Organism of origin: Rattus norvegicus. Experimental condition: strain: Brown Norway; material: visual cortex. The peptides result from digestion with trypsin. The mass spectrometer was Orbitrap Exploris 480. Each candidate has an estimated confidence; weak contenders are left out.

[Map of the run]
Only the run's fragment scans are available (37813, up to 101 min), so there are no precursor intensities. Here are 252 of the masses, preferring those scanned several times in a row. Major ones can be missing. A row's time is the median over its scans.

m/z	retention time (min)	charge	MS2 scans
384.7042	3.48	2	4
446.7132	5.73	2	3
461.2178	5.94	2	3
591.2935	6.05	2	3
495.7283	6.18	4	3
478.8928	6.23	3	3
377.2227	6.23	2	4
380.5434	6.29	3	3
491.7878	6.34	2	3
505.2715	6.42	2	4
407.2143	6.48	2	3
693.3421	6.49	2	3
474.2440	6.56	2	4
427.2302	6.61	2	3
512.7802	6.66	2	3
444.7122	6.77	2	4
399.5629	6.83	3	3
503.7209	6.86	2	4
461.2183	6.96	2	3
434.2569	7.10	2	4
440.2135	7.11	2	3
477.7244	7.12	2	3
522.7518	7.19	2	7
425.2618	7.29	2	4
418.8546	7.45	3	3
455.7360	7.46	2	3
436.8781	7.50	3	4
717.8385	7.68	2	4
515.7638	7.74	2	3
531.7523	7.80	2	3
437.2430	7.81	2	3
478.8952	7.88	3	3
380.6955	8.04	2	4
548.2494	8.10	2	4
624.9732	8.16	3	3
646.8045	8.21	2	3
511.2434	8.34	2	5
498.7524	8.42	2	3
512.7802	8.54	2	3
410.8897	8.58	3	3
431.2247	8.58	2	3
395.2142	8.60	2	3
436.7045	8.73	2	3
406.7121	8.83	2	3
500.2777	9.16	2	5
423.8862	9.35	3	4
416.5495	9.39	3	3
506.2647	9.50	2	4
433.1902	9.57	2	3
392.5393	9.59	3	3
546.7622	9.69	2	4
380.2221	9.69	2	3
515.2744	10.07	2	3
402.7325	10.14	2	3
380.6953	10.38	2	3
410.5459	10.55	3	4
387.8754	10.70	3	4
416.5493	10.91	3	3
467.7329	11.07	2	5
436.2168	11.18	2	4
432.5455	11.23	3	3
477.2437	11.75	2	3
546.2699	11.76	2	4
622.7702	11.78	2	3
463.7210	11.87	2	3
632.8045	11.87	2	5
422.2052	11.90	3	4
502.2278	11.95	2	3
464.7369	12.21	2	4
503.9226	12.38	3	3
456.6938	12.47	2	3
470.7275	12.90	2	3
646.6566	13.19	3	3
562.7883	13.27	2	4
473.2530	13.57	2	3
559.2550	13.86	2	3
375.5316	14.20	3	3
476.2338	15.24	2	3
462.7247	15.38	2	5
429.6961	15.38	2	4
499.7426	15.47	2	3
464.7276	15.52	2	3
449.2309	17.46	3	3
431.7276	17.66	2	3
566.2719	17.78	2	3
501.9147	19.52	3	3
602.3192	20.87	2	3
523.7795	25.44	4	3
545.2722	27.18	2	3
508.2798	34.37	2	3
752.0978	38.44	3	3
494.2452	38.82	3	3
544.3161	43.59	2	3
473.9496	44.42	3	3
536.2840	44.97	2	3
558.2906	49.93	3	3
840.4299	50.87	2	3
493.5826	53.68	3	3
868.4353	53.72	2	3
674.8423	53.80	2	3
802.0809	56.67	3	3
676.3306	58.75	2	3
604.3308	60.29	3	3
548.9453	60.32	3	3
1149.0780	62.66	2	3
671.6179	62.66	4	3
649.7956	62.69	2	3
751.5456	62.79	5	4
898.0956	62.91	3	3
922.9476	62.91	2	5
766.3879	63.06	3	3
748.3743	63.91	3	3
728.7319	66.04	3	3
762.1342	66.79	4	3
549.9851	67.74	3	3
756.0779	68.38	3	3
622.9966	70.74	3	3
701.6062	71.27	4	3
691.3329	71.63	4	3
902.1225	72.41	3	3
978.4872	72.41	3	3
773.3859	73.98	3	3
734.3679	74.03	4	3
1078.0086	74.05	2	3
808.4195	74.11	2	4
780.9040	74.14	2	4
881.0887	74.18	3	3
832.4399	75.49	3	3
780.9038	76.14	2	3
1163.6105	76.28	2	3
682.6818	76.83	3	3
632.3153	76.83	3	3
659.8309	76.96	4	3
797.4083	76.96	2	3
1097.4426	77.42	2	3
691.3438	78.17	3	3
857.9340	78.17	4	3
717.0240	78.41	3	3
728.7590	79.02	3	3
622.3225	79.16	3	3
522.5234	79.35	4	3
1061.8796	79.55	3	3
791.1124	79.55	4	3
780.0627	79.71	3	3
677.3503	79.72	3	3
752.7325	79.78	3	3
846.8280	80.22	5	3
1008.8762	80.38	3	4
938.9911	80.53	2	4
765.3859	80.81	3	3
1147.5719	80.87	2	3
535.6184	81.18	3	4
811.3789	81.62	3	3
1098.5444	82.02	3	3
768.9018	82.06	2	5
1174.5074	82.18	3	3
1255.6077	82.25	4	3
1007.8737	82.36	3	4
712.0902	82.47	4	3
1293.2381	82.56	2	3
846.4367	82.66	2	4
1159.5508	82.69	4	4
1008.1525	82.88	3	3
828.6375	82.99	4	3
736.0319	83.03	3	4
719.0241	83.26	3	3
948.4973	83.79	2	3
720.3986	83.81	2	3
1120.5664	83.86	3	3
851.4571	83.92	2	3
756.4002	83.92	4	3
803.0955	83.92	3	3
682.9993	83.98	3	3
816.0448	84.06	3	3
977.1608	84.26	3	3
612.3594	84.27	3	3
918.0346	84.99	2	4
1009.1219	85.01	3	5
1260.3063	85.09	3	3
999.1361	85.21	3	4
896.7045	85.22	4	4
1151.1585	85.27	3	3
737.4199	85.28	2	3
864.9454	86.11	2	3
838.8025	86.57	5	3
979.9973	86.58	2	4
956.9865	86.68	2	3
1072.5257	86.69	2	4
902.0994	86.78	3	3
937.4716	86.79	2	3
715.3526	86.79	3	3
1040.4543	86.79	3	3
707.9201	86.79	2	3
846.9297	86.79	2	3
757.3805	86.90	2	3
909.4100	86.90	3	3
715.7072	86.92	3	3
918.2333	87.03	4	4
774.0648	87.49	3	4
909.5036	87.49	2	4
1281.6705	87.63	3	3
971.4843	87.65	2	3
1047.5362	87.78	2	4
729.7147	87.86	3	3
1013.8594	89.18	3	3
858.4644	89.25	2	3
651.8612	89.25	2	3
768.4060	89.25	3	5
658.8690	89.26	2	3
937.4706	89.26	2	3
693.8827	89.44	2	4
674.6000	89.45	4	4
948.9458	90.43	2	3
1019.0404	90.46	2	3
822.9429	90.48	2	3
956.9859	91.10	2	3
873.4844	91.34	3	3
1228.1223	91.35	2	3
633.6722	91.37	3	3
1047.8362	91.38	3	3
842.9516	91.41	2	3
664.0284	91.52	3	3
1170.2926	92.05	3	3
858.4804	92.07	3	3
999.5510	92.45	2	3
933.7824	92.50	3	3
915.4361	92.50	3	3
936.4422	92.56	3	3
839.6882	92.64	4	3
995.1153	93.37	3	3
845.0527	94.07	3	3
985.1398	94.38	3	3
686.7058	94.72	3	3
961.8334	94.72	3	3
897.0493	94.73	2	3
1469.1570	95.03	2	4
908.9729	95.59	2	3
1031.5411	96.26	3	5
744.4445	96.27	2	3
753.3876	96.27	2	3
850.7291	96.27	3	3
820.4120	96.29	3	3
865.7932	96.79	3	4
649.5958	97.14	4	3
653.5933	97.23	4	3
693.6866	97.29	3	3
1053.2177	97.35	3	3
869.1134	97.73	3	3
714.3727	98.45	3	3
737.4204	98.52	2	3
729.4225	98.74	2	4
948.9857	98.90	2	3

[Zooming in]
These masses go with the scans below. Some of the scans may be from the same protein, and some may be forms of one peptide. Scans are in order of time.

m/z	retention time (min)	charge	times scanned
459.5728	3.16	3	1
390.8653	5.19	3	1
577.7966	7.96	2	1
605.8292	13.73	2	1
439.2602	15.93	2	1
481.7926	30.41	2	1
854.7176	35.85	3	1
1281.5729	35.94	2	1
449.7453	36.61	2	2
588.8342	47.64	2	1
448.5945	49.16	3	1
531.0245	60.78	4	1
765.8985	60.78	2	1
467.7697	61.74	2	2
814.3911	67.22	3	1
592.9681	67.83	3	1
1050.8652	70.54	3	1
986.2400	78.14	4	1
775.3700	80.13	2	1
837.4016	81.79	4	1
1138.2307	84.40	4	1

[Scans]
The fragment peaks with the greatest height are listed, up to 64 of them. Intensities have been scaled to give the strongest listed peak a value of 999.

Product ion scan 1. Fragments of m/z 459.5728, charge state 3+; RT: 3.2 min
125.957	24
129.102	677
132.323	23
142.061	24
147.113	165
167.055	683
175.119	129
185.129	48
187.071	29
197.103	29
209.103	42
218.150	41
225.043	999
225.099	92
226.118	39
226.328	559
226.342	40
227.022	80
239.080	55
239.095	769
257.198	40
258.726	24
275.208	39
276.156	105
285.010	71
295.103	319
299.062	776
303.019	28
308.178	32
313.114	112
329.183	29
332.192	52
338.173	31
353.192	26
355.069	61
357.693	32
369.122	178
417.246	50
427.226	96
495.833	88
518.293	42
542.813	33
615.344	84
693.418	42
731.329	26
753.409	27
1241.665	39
Best candidate: KSHHANSPTAGAAK
Probability correct: 90%
Close rivals: n/a
Protein: Microtubule-associated protein RP/EB family member 2 (Mapre2, Q3B8Q0)
Ion assignments: 147.113 is y1; 218.150 is y2; 417.246 is y5; 518.293 is y6; 615.344 is y7; 308.178 is y7 2+; 353.192 is b3; 338.173 is b6 2+; 129.102 is y1-H2O; 329.183 is y4-NH3

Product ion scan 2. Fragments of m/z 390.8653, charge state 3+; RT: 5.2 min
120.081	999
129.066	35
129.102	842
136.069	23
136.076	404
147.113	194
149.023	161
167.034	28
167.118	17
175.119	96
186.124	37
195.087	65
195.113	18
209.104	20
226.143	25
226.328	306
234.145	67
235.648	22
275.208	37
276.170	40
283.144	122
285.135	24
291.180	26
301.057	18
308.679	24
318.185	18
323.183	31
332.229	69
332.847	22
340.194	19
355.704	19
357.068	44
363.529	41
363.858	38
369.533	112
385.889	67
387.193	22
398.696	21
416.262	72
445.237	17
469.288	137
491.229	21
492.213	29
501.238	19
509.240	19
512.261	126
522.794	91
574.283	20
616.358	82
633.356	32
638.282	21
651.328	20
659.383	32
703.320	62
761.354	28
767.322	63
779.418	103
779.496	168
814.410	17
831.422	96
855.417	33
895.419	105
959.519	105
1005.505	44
Best candidate: FKKEEQM(+15.99)SK
Probability correct: 99%
Close rivals: n/a
Protein: Acyl-coenzyme A thioesterase THEM4 (Them4, Q566R0)
Ion assignments: 147.113 is y1; 234.145 is y2; 509.240 is y4; 638.282 is y5; 767.322 is y6; 895.419 is y7; 512.261 is y8 2+; 276.170 is b2; 129.102 is y1-H2O; 445.237 is y4-CH4SO; 491.229 is y4-H2O; 492.213 is y4-NH3; 574.283 is y5-CH4SO; 831.422 is y7-CH4SO; 959.519 is y8-CH4SO; 1005.505 is y8-H2O; 387.193 is b6-NH3 2+; 369.533 is parent-CH4SO 3+; 120.081 is imm. F

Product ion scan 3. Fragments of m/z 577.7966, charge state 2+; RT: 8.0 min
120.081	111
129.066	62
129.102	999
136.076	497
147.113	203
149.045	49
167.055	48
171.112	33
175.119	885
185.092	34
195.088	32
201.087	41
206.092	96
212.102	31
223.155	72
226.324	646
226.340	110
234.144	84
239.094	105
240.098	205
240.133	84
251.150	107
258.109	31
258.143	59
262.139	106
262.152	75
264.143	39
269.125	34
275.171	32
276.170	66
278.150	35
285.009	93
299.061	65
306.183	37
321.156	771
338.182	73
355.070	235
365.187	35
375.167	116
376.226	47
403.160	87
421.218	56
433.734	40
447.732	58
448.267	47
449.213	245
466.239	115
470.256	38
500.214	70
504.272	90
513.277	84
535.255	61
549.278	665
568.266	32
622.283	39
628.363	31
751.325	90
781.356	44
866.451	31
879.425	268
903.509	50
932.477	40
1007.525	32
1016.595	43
Relative to scan 2, the neutral mass is about 16.00 Da lighter. Shared peaks include scan 2's b2, y1 and y2. Moved by the same mass, divided by the ion's charge: scan 2's y5 to 622.283, y6 to 751.325, y7 to 879.425, y8 2+ to 504.272.
Best candidate: FKKEEQMSK
Probability correct: 90%
Close rivals: n/a
Protein: Acyl-coenzyme A thioesterase THEM4 (Them4, Q566R0)
Ion assignments: 147.113 is y1; 234.144 is y2; 365.187 is y3; 622.283 is y5; 751.325 is y6; 879.425 is y7; 1007.525 is y8; 504.272 is y8 2+; 276.170 is b2; 129.102 is y1-H2O; 120.081 is imm. F

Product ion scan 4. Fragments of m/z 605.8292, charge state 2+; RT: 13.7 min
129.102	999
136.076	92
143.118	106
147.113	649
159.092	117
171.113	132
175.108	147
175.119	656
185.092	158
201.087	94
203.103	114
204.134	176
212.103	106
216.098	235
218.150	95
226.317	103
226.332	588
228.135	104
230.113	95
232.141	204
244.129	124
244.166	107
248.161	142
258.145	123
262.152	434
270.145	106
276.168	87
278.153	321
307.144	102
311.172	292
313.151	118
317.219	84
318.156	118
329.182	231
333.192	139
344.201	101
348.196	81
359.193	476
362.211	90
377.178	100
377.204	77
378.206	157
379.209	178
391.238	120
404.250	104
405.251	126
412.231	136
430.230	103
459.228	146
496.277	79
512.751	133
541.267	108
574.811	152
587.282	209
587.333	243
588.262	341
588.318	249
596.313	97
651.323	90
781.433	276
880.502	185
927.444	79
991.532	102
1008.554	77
Best candidate: TTQVIQQHQK
Probability correct: 99%
Close rivals: n/a
Protein: N-acetylgalactosamine-6-sulfatase (Galns, Q32KJ6)
Ion assignments: 147.113 is y1; 412.231 is y3; 781.433 is y6; 880.502 is y7; 1008.554 is y8; 203.103 is b2; 430.230 is b4; 129.102 is y1-H2O; 258.145 is y2-NH3; 651.323 is y5-NH3; 991.532 is y8-NH3; 185.092 is b2-H2O; 313.151 is b3-H2O; 175.108 is a2

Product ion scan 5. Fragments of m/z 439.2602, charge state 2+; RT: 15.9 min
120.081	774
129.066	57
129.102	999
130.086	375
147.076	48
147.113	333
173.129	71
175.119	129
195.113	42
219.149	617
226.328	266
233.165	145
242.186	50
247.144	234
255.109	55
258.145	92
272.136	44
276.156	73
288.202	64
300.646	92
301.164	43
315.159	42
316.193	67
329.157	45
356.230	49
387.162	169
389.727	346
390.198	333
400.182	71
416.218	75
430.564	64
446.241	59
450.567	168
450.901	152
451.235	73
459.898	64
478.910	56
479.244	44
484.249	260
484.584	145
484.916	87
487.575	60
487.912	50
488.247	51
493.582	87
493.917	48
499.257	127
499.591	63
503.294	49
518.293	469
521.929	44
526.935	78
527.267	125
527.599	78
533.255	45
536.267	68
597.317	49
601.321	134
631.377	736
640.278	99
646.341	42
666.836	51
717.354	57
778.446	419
Best candidate: VFIKNEK
Probability correct: 99%
Close rivals: n/a
Protein: inorganic diphosphatase (Ppa1, Q499R7)
Ion assignments: 147.113 is y1; 276.156 is y2; 390.198 is y3; 518.293 is y4; 631.377 is y5; 316.193 is y5 2+; 778.446 is y6; 389.727 is y6 2+; 247.144 is b2; 129.102 is y1-H2O; 130.086 is y1-NH3; 258.145 is y2-H2O; 219.149 is a2; 242.186 is internal IK; 356.230 is internal IKN; 503.294 is internal FIKN; 120.081 is imm. F

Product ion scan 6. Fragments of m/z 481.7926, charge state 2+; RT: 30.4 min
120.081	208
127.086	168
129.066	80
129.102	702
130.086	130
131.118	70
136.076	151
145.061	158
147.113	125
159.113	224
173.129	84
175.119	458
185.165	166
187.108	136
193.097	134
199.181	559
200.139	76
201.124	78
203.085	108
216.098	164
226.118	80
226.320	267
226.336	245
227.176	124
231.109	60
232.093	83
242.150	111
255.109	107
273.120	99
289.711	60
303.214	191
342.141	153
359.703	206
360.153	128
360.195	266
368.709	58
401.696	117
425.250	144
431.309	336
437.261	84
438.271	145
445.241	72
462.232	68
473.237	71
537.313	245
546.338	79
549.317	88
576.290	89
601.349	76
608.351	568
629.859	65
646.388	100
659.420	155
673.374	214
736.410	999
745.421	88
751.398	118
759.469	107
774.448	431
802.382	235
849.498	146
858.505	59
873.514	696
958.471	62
Best candidate: LLQASFKR
Probability correct: 99%
Close rivals: n/a
Protein: Microtubule-associated protein RP/EB family member 2 (Mapre2, Q3B8Q0)
Ion assignments: 175.119 is y1; 303.214 is y2; 537.313 is y4; 608.351 is y5; 736.410 is y6; 368.709 is y6 2+; 849.498 is y7; 425.250 is y7 2+; 227.176 is b2; 359.703 is y6-H2O 2+; 360.195 is y6-NH3 2+; 199.181 is a2; 120.081 is imm. F

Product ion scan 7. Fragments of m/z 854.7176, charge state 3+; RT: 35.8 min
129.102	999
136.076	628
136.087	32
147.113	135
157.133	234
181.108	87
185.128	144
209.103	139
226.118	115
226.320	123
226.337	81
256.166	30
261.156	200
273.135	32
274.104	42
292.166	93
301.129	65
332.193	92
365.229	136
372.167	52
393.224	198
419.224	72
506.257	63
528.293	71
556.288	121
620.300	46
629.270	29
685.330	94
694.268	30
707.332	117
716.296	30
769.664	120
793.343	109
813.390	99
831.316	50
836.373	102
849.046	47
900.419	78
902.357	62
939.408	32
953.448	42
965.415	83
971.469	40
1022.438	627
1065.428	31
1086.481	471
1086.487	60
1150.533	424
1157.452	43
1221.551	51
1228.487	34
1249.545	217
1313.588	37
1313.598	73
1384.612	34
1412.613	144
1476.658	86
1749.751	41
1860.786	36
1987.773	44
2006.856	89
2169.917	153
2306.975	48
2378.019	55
Best candidate: AIAHYEQSADYYKGEESNSSANK
Probability correct: 99%
Close rivals: n/a
Protein: Alpha-soluble NSF attachment protein (Napa, P54921)
Ion assignments: 147.113 is y1; 261.156 is y2; 332.193 is y3; 419.224 is y4; 506.257 is y5; 620.300 is y6; 707.332 is y7; 836.373 is y8; 965.415 is y9; 1022.438 is y10; 1150.533 is y11; 1313.598 is y12; 1476.658 is y13; 1749.751 is y16; 939.408 is y17 2+; 2006.856 is y18; 2169.917 is y19; 2306.975 is y20; 769.664 is y20 3+; 2378.019 is y21; 793.343 is y21 3+; 185.128 is b2; 256.166 is b3; 393.224 is b4; 556.288 is b5; 685.330 is b6; 813.390 is b7; 900.419 is b8; 1086.487 is b10; 1249.545 is b11; 1412.613 is b12; 129.102 is y1-H2O; 1860.786 is y17-NH3; 953.448 is b9-H2O; 157.133 is a2; 365.229 is a4; 528.293 is a5; 1221.551 is a11; 1384.612 is a12; 849.046 is parent-NH3 3+; 181.108 is internal AH-CO; 209.103 is internal AH; 273.135 is internal HY-CO; 274.104 is internal SAD; 292.166 is internal YK; 301.129 is internal HY; 372.167 is internal AHY; 136.076 is imm. Y

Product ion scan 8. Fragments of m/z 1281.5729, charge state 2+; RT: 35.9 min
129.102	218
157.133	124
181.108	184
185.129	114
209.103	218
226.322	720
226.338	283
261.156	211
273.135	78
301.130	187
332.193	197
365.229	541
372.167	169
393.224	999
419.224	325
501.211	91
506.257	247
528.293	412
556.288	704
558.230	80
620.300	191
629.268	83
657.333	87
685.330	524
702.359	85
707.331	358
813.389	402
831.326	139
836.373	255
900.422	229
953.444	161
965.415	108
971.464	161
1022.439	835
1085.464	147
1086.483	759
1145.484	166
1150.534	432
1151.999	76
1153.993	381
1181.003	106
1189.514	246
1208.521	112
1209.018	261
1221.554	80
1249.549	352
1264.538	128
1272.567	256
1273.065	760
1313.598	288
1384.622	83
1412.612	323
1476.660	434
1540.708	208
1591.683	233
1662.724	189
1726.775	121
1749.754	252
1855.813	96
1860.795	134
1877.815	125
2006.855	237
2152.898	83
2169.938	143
Same neutral mass as scan 7, at another charge and at about the same time. Shared peaks include that scan's y9, y10, y11, y12, y13, y16, y18 and y19.
Best candidate: AIAHYEQSADYYKGEESNSSANK
Probability correct: 99%
Close rivals: n/a
Protein: Alpha-soluble NSF attachment protein (Napa, P54921)
Ion assignments: 261.156 is y2; 332.193 is y3; 419.224 is y4; 506.257 is y5; 620.300 is y6; 707.331 is y7; 836.373 is y8; 965.415 is y9; 1022.439 is y10; 1150.534 is y11; 1313.598 is y12; 1476.660 is y13; 1591.683 is y14; 1662.724 is y15; 1749.754 is y16; 1877.815 is y17; 2006.855 is y18; 2169.938 is y19; 1085.464 is y19 2+; 1153.993 is y20 2+; 1189.514 is y21 2+; 185.129 is b2; 393.224 is b4; 556.288 is b5; 685.330 is b6; 813.389 is b7; 900.422 is b8; 971.464 is b9; 1086.483 is b10; 1249.549 is b11; 1412.612 is b12; 1540.708 is b13; 1726.775 is b15; 1855.813 is b16; 1208.521 is b22 2+; 129.102 is y1-H2O; 1860.795 is y17-NH3; 2152.898 is y19-NH3; 1145.484 is y20-NH3 2+; 1181.003 is y21-NH3 2+; 953.444 is b9-H2O; 157.133 is a2; 365.229 is a4; 528.293 is a5; 657.333 is a6; 1221.554 is a11; 1384.622 is a12; 1272.567 is parent-H2O 2+; 1273.065 is parent-NH3 2+; 181.108 is internal AH-CO; 209.103 is internal AH; 273.135 is internal HY-CO; 301.130 is internal HY; 372.167 is internal AHY; 501.211 is internal AHYE; 558.230 is internal HYEQ; 1209.018 is b22 2+ M+1

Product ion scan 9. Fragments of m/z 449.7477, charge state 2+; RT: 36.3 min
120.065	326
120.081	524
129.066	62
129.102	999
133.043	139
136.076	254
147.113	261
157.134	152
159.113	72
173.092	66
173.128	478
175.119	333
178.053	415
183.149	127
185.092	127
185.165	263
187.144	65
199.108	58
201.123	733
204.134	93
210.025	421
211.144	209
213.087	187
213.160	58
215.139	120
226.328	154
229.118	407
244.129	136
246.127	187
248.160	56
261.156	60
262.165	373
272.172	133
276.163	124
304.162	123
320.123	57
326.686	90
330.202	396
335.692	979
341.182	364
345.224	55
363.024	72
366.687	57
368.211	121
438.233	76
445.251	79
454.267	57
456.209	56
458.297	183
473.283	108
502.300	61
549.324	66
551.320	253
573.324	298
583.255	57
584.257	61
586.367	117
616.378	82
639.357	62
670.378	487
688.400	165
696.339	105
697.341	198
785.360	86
Best candidate: LDPDKPLT
Probability correct: 99%
Close rivals: n/a
Protein: Acyl-coenzyme A thioesterase THEM4 (Them4, Q566R0)
Ion assignments: 120.065 is y1; 330.202 is y3; 458.297 is y4; 573.324 is y5; 670.378 is y6; 335.692 is y6 2+; 229.118 is b2; 215.139 is y2-H2O; 326.686 is y6-H2O 2+; 201.123 is a2; 341.182 is internal PDK; 438.233 is internal PDKP; 454.267 is internal DKPL; 456.209 is internal DPDK; 551.320 is internal PDKPL

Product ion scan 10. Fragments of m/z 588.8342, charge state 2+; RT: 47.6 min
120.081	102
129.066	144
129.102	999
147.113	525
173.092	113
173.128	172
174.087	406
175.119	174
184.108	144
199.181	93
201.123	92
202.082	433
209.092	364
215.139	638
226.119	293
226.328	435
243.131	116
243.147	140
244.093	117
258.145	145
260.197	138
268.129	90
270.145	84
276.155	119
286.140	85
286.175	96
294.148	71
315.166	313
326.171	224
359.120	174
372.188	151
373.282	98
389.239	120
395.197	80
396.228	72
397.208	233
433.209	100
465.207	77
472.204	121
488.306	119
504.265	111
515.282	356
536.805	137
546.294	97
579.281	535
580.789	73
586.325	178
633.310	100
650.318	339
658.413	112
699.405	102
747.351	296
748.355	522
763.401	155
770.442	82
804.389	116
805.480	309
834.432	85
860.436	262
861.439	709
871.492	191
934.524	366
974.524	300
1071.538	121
Best candidate: NKEFAVDIIK
Probability correct: 99%
Close rivals: n/a
Protein: inorganic diphosphatase (Ppa1, Q499R7)
Ion assignments: 147.113 is y1; 260.197 is y2; 373.282 is y3; 488.306 is y4; 658.413 is y6; 805.480 is y7; 934.524 is y8; 243.147 is b2; 372.188 is b3; 804.389 is b7; 129.102 is y1-H2O; 226.119 is b2-NH3; 120.081 is imm. F
Probably co-isolated: NSLLNEDLEK [z=2] - 202.082 is b2; 276.155 is y2; 315.166 is b3; 389.239 is y3; 504.265 is y4; 633.310 is y5; 747.351 is y6; 860.436 is y7

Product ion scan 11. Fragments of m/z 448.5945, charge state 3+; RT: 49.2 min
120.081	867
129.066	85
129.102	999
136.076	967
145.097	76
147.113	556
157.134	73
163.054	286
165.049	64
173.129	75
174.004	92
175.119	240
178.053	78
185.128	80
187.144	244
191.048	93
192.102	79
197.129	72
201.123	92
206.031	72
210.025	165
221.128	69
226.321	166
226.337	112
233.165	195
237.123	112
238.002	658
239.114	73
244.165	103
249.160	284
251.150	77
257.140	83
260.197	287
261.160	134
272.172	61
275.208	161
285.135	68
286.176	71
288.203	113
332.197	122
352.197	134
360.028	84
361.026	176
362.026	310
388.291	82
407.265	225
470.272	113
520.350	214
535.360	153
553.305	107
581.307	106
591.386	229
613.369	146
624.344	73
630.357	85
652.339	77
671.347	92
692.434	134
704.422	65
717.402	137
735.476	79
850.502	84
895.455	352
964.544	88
Best candidate: TLHTQATALFIK
Probability correct: 99%
Close rivals: n/a
Protein: Acyl-coenzyme A thioesterase THEM4 (Them4, Q566R0)
Ion assignments: 147.113 is y1; 260.197 is y2; 407.265 is y3; 520.350 is y4; 591.386 is y5; 692.434 is y6; 352.197 is b3; 581.307 is b5; 652.339 is b6; 129.102 is y1-H2O; 197.129 is b2-H2O; 187.144 is a2; 553.305 is a5; 624.344 is a6; 286.176 is internal TAL; 332.197 is internal ALF; 120.081 is imm. F

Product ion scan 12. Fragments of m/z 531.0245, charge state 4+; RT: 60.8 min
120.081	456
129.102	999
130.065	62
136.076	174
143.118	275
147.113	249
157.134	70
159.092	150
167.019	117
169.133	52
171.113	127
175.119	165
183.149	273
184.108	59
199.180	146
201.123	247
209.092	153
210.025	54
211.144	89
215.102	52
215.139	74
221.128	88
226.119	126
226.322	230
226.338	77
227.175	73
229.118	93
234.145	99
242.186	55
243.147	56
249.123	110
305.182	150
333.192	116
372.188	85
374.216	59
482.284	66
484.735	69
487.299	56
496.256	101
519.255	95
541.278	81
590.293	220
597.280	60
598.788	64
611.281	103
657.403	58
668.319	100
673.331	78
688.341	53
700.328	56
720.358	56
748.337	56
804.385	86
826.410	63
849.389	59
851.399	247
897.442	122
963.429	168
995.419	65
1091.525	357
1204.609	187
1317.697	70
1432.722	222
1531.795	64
Against scan 10, this peptide measures about 944.42 Da heavier. The peaks in common include scan 10's b2, b3, b7 and y1. Moved by the same mass: that scan's y2 to 1204.609 (y9 here), y3 to 1317.697 (y10 here), y4 to 1432.722 (y11 here).
Best candidate: NKEFAVDIIKNTHDYWK
Probability correct: 99%
Close rivals: n/a
Protein: inorganic diphosphatase (Ppa1, Q499R7)
Ion assignments: 147.113 is y1; 333.192 is y2; 496.256 is y3; 611.281 is y4; 748.337 is y5; 849.389 is y6; 963.429 is y7; 1091.525 is y8; 1204.609 is y9; 1317.697 is y10; 1432.722 is y11; 1531.795 is y12; 243.147 is b2; 372.188 is b3; 519.255 is b4; 590.293 is b5; 804.385 is b7; 129.102 is y1-H2O; 226.119 is b2-NH3; 120.081 is imm. F; 136.076 is imm. Y; 159.092 is imm. W

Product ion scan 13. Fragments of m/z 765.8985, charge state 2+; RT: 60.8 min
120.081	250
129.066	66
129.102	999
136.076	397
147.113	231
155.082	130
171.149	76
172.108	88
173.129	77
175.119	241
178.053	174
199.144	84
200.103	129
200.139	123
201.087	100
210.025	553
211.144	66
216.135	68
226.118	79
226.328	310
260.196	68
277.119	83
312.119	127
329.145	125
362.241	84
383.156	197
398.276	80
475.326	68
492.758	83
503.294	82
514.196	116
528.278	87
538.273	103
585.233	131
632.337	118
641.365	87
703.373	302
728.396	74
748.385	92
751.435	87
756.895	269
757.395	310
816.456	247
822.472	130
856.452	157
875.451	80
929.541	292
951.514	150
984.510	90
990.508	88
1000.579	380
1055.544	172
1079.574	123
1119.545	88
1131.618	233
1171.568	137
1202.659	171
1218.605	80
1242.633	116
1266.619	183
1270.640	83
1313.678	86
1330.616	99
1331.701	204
Best candidate: QAEAMALLAEAERK
Probability correct: 99%
Close rivals: n/a
Protein: Alpha-soluble NSF attachment protein (Napa, P54921)
Ion assignments: 147.113 is y1; 503.294 is y4; 632.337 is y5; 703.373 is y6; 816.456 is y7; 929.541 is y8; 1000.579 is y9; 1131.618 is y10; 1202.659 is y11; 1331.701 is y12; 200.103 is b2; 329.145 is b3; 129.102 is y1-H2O; 1313.678 is y12-H2O; 312.119 is b3-NH3; 383.156 is b4-NH3; 514.196 is b5-NH3; 585.233 is b6-NH3; 172.108 is a2; 756.895 is parent-H2O 2+; 757.395 is parent-NH3 2+
Probably co-isolated: KGIVDQSQQAYQEAFEISKK [z=3] - 362.241 is y3; 398.276 is b4; 475.326 is y4; 641.365 is b6; 728.396 is b7; 751.435 is y6; 822.472 is y7; 856.452 is b8; 951.514 is y8; 984.510 is b9; 1055.544 is b10; 1079.574 is y9; 1218.605 is b11; 1242.633 is y10

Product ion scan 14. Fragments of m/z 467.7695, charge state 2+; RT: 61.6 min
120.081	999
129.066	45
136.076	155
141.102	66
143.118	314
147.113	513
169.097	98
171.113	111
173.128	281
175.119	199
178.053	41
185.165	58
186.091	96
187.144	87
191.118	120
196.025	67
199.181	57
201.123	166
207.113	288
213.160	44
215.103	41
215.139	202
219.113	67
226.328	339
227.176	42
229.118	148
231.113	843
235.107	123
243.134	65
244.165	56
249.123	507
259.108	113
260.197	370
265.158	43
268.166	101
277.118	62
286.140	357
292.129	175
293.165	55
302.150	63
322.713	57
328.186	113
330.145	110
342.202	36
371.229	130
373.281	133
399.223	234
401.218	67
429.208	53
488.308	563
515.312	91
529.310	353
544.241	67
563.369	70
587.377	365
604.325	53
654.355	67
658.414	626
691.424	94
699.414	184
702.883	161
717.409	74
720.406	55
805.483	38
Against scan 10, the neutral mass is about 242.13 Da lighter. Shared peaks include scan 10's y1, y2, y3, y4, y6 and y7.
Best candidate: EFAVDIIK
Probability correct: 90%
Close rivals: n/a
Protein: inorganic diphosphatase (Ppa1, Q499R7)
Ion assignments: 147.113 is y1; 260.197 is y2; 373.281 is y3; 488.308 is y4; 587.377 is y5; 658.414 is y6; 805.483 is y7; 277.118 is b2; 259.108 is b2-H2O; 330.145 is b3-H2O; 544.241 is b5-H2O; 249.123 is a2; 286.140 is internal AVD; 328.186 is internal VDI; 342.202 is internal DII; 399.223 is internal AVDI; 120.081 is imm. F

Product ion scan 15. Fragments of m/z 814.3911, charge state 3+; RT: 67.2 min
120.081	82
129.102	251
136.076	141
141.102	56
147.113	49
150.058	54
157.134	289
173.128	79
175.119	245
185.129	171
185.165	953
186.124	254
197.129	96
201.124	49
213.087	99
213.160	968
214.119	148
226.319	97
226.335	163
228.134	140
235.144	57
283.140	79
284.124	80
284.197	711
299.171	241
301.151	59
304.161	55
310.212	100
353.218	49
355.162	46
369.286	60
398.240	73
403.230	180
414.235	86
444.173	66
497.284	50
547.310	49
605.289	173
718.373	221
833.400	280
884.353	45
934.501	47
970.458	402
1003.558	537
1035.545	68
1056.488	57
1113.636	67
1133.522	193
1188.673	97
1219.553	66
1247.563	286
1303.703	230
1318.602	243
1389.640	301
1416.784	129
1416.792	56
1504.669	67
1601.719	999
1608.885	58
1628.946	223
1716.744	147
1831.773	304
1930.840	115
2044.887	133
Best candidate: VIAINVDDPDAANYHDISDVER
Probability correct: 99%
Close rivals: n/a
Protein: inorganic diphosphatase (Ppa1, Q499R7)
Ion assignments: 175.119 is y1; 304.161 is y2; 403.230 is y3; 605.289 is y5; 718.373 is y6; 833.400 is y7; 970.458 is y8; 1133.522 is y9; 1247.563 is y10; 1318.602 is y11; 1389.640 is y12; 1504.669 is y13; 1601.719 is y14; 1716.744 is y15; 1831.773 is y16; 1930.840 is y17; 2044.887 is y18; 213.160 is b2; 284.197 is b3; 185.165 is a2; 157.134 is internal IA-CO; 173.128 is internal IS-CO; 185.129 is internal IA; 186.124 is internal NV-CO; 201.124 is internal IS; 213.087 is internal DP; 214.119 is internal NV; 228.134 is internal IN; 284.124 is internal PDA; 299.171 is internal AIN; 355.162 is internal PDAA; 398.240 is internal AINV; 444.173 is internal NVDD; 136.076 is imm. Y

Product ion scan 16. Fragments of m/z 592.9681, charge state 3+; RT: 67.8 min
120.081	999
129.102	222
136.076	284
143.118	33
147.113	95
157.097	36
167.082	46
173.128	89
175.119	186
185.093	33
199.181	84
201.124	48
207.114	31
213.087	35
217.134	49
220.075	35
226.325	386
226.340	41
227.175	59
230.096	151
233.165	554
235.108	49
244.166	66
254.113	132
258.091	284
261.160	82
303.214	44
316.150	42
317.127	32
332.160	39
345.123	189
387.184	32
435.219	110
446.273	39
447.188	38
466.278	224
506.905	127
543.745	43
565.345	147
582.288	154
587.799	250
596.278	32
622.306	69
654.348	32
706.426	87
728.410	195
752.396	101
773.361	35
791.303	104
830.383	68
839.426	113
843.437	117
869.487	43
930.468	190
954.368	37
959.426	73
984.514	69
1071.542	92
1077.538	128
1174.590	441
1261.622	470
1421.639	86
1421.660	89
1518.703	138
Best candidate: VKNSQSFFSGLFGGSSK
Probability correct: 90%
Close rivals: n/a
Protein: Alpha-soluble NSF attachment protein (Napa, P54921)
Ion assignments: 147.113 is y1; 435.219 is y5; 582.288 is y6; 752.396 is y8; 839.426 is y9; 129.102 is y1-H2O; 120.081 is imm. F
Probably co-isolated: FIPC(+57.02)SPFSDYVYKR [z=3] - 175.119 is y1; 261.160 is b2; 303.214 is y2; 466.278 is y3; 565.345 is y4; 728.410 is y5; 843.437 is y6; 930.468 is y7; 1077.538 is y8; 1174.590 is y9; 1261.622 is y10; 1421.660 is y11; 1518.703 is y12

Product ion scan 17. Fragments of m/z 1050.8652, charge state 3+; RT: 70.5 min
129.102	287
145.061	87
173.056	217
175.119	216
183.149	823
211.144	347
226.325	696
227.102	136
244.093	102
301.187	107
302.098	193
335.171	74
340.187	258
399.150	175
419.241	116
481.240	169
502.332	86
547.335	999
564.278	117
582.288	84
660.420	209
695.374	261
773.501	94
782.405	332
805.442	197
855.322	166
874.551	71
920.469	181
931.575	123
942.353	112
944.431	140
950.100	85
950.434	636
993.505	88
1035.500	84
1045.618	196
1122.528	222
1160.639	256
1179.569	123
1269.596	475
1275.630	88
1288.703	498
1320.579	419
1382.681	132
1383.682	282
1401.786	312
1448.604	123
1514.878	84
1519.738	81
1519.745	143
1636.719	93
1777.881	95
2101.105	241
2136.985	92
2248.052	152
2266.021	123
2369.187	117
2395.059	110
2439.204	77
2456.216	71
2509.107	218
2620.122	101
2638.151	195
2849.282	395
Best candidate: PGPTQTLSPNGENNNDIIQDNGTIIPFRK
Probability correct: 99%
Close rivals: n/a
Protein: Microtubule-associated protein RP/EB family member 2 (Mapre2, Q3B8Q0)
Ion assignments: 547.335 is y4; 660.420 is y5; 773.501 is y6; 874.551 is y7; 931.575 is y8; 1045.618 is y9; 1160.639 is y10; 1288.703 is y11; 1401.786 is y12; 1514.878 is y13; 2369.187 is y21; 2456.216 is y22; 481.240 is b5; 582.288 is b6; 695.374 is b7; 782.405 is b8; 993.505 is b10; 1179.569 is b12; 1636.719 is b16; 129.102 is y1-H2O; 2439.204 is y22-NH3; 335.171 is b4-H2O; 564.278 is b6-H2O
Probably co-isolated: DGEPIENEEEDDEKHIFSDDSSELTIR [z=3] - 173.056 is b2; 175.119 is y1; 302.098 is b3; 399.150 is b4; 502.332 is y4; 805.442 is y7; 920.469 is y8; 1035.500 is y9; 1122.528 is y10; 1269.596 is y11; 1382.681 is y12; 1519.738 is y13

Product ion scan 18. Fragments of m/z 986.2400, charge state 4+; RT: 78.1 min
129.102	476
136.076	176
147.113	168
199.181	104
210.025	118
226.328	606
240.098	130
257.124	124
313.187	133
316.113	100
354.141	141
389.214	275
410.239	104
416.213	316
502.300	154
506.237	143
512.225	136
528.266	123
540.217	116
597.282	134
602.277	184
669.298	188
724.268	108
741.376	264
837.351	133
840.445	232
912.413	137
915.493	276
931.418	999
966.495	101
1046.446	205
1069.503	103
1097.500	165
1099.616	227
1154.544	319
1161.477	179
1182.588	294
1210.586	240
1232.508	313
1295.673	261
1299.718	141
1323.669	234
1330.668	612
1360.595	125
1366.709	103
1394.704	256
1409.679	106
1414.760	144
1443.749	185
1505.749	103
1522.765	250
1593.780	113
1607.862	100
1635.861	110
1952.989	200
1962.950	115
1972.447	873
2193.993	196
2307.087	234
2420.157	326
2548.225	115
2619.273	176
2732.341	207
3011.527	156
Best candidate: (+42.01)-MAVNVYSTSITQETMSRHDIIAWVNDIVSLNYTK
Probability correct: 45%
Close rivals: other 55%
Protein: Microtubule-associated protein RP/EB family member 2 (Mapre2, Q3B8Q0), if the peptide is right
Ion assignments: 147.113 is y1; 1635.861 is y14; 2193.993 is b19; 1097.500 is b19 2+; 2307.087 is b20; 2420.157 is b21; 1210.586 is b21 2+; 129.102 is y1-H2O; 1505.749 is y13-NH3; 136.076 is imm. Y

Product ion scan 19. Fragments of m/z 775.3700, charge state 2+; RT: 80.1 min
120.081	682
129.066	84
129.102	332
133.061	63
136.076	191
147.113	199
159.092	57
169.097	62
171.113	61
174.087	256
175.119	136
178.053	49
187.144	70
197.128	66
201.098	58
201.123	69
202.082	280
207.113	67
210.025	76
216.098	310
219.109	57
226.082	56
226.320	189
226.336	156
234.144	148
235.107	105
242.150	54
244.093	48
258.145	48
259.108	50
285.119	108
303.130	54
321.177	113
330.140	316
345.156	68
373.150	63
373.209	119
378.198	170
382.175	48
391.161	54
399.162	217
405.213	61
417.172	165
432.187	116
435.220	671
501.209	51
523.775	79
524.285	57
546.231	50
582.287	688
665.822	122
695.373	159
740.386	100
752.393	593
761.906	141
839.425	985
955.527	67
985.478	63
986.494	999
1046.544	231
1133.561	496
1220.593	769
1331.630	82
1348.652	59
Against scan 16, the neutral mass is about 227.16 Da lighter. Recurring here: that scan's y1, y5, y6, y8 and y9.
Best candidate: NSQSFFSGLFGGSSK
Probability correct: 99%
Close rivals: n/a
Protein: Alpha-soluble NSF attachment protein (Napa, P54921)
Ion assignments: 147.113 is y1; 234.144 is y2; 321.177 is y3; 378.198 is y4; 435.220 is y5; 582.287 is y6; 695.373 is y7; 752.393 is y8; 839.425 is y9; 986.494 is y10; 1133.561 is y11; 1220.593 is y12; 1348.652 is y13; 202.082 is b2; 330.140 is b3; 417.172 is b4; 129.102 is y1-H2O; 1331.630 is y13-NH3; 665.822 is y13-H2O 2+; 399.162 is b4-H2O; 546.231 is b5-H2O; 174.087 is a2; 171.113 is internal GL; 207.113 is internal SF-CO; 216.098 is internal SQ; 235.107 is internal SF; 258.145 is internal SGL; 285.119 is internal SQS-H2O; 303.130 is internal SQS; 382.175 is internal SFF; 405.213 is internal FSGL; 120.081 is imm. F

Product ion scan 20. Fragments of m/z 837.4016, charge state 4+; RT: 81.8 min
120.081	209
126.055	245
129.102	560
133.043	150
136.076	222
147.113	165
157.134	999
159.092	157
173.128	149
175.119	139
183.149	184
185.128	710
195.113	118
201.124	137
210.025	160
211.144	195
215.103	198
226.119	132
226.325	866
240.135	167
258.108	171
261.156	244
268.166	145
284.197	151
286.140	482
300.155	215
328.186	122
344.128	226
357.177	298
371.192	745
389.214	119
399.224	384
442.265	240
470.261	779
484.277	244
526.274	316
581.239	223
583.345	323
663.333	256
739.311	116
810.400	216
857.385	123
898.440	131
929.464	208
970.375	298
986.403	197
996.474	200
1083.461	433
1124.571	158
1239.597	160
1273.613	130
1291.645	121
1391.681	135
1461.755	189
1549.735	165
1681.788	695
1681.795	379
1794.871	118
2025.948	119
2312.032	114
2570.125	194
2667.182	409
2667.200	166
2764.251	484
Best candidate: AIVDALPPPC(+57.02)ESAC(+57.02)ALPMDVDKWFHHQKN
Probability correct: 99%
Close rivals: n/a
Protein: inorganic diphosphatase (Ppa1, Q499R7)
Ion assignments: 261.156 is y2; 389.214 is y3; 195.113 is y3 2+; 526.274 is y4; 663.333 is y5; 810.400 is y6; 996.474 is y7; 1124.571 is y8; 1239.597 is y9; 1681.788 is y13; 1794.871 is y14; 2025.948 is y16; 2570.125 is y21; 857.385 is y21 3+; 2667.182 is y22; 2764.251 is y23; 185.128 is b2; 284.197 is b3; 399.224 is b4; 470.261 is b5; 583.345 is b6; 157.134 is a2; 442.265 is a5; 183.149 is internal LP-CO; 211.144 is internal LP; 215.103 is internal VD; 286.140 is internal VDA; 300.155 is internal DAL; 328.186 is internal IVD; 344.128 is internal PMD; 581.239 is internal PPPC(+57.02)E; 120.081 is imm. F; 133.043 is imm. C(cam); 159.092 is imm. W

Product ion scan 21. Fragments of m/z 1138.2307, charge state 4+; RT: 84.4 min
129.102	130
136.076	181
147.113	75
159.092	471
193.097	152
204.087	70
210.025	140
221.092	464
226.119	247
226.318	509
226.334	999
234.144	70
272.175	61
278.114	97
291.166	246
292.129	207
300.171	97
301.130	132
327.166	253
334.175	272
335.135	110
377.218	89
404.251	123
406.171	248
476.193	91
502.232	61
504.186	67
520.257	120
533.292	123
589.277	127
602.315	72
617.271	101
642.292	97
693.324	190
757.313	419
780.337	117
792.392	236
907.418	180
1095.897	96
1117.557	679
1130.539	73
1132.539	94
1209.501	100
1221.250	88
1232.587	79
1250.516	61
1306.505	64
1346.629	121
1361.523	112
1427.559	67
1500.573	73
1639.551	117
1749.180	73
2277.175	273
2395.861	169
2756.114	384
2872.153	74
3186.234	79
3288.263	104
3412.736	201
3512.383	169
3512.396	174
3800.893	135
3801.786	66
Best candidate: GYIWNYGAIPQTWEDPGHSDEHTGC(+57.02)C(+57.02)GDNDPIDVC(+57.02)EIGSK
Probability correct: 90%
Close rivals: n/a
Protein: inorganic diphosphatase (Ppa1, Q499R7)
Ion assignments: 147.113 is y1; 234.144 is y2; 291.166 is y3; 404.251 is y4; 533.292 is y5; 693.324 is y6; 792.392 is y7; 907.418 is y8; 1117.557 is y10; 1232.587 is y11; 1346.629 is y12; 2756.114 is y25; 1500.573 is y27 2+; 3186.234 is y28; 3512.396 is y31; 221.092 is b2; 334.175 is b3; 520.257 is b4; 129.102 is y1-H2O; 1427.559 is y26-NH3 2+; 617.271 is b5-NH3; 780.337 is b6-NH3; 193.097 is a2; 226.119 is internal PQ; 272.175 is internal IW-CO; 278.114 is internal NY; 292.129 is internal YGA; 300.171 is internal IW; 301.130 is internal WN; 327.166 is internal PQT; 335.135 is internal NYG; 406.171 is internal NYGA; 502.232 is internal VC(+57.02)EI; 642.292 is internal PQTWE; 757.313 is internal PQTWED; 136.076 is imm. Y; 159.092 is imm. W

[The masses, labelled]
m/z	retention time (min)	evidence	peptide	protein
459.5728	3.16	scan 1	KSHHANSPTAGAAK	Mapre2
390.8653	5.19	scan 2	FKKEEQM(+15.99)SK	Them4
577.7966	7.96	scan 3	FKKEEQMSK	Them4
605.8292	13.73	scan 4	TTQVIQQHQK	Galns
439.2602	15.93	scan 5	VFIKNEK	Ppa1
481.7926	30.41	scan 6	LLQASFKR	Mapre2
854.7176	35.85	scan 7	AIAHYEQSADYYKGEESNSSANK	Napa
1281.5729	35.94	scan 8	AIAHYEQSADYYKGEESNSSANK	Napa
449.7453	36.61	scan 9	LDPDKPLT	Them4
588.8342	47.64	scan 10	NKEFAVDIIK	Ppa1
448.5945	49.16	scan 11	TLHTQATALFIK	Them4
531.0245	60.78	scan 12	NKEFAVDIIKNTHDYWK	Ppa1
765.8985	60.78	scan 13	QAEAMALLAEAERK	Napa
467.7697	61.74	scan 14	EFAVDIIK	Ppa1
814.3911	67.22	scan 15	VIAINVDDPDAANYHDISDVER	Ppa1
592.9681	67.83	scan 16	VKNSQSFFSGLFGGSSK	Napa
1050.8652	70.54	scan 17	PGPTQTLSPNGENNNDIIQDNGTIIPFRK	Mapre2
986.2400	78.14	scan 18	(+42.01)-MAVNVYSTSITQETMSRHDIIAWVNDIVSLNYTK (only a guess)	Mapre2, if the peptide is right
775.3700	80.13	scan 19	NSQSFFSGLFGGSSK	Napa
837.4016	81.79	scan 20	AIVDALPPPC(+57.02)ESAC(+57.02)ALPMDVDKWFHHQKN	Ppa1
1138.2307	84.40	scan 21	GYIWNYGAIPQTWEDPGHSDEHTGC(+57.02)C(+57.02)GDNDPIDVC(+57.02)EIGSK	Ppa1

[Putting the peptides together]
- Scans 1, 6 and 17: 3 peptides of Microtubule-associated protein RP/EB family member 2 (Mapre2, Q3B8Q0). These scans cover residues 2-30, 119-126 and 193-206 of its 326 residues. Scan 18 may belong here too.
- Scans 2, 3, 9 and 11: 3 peptides of Acyl-coenzyme A thioesterase THEM4 (Them4, Q566R0). These scans cover residues 90-98 and 211-230 of its 230 residues.
- Scans 5, 10, 12, 14, 15, 20 and 21: 7 peptides of inorganic diphosphatase (Ppa1, Q499R7). These scans cover residues 61-67, 131-170, 198-219, 254-270 and 303-331 of its 331 residues.
- Scans 7, 8, 13, 16 and 19: 4 peptides of Alpha-soluble NSF attachment protein (Napa, P54921). These scans cover residues 7-37 and 141-163 of its 295 residues.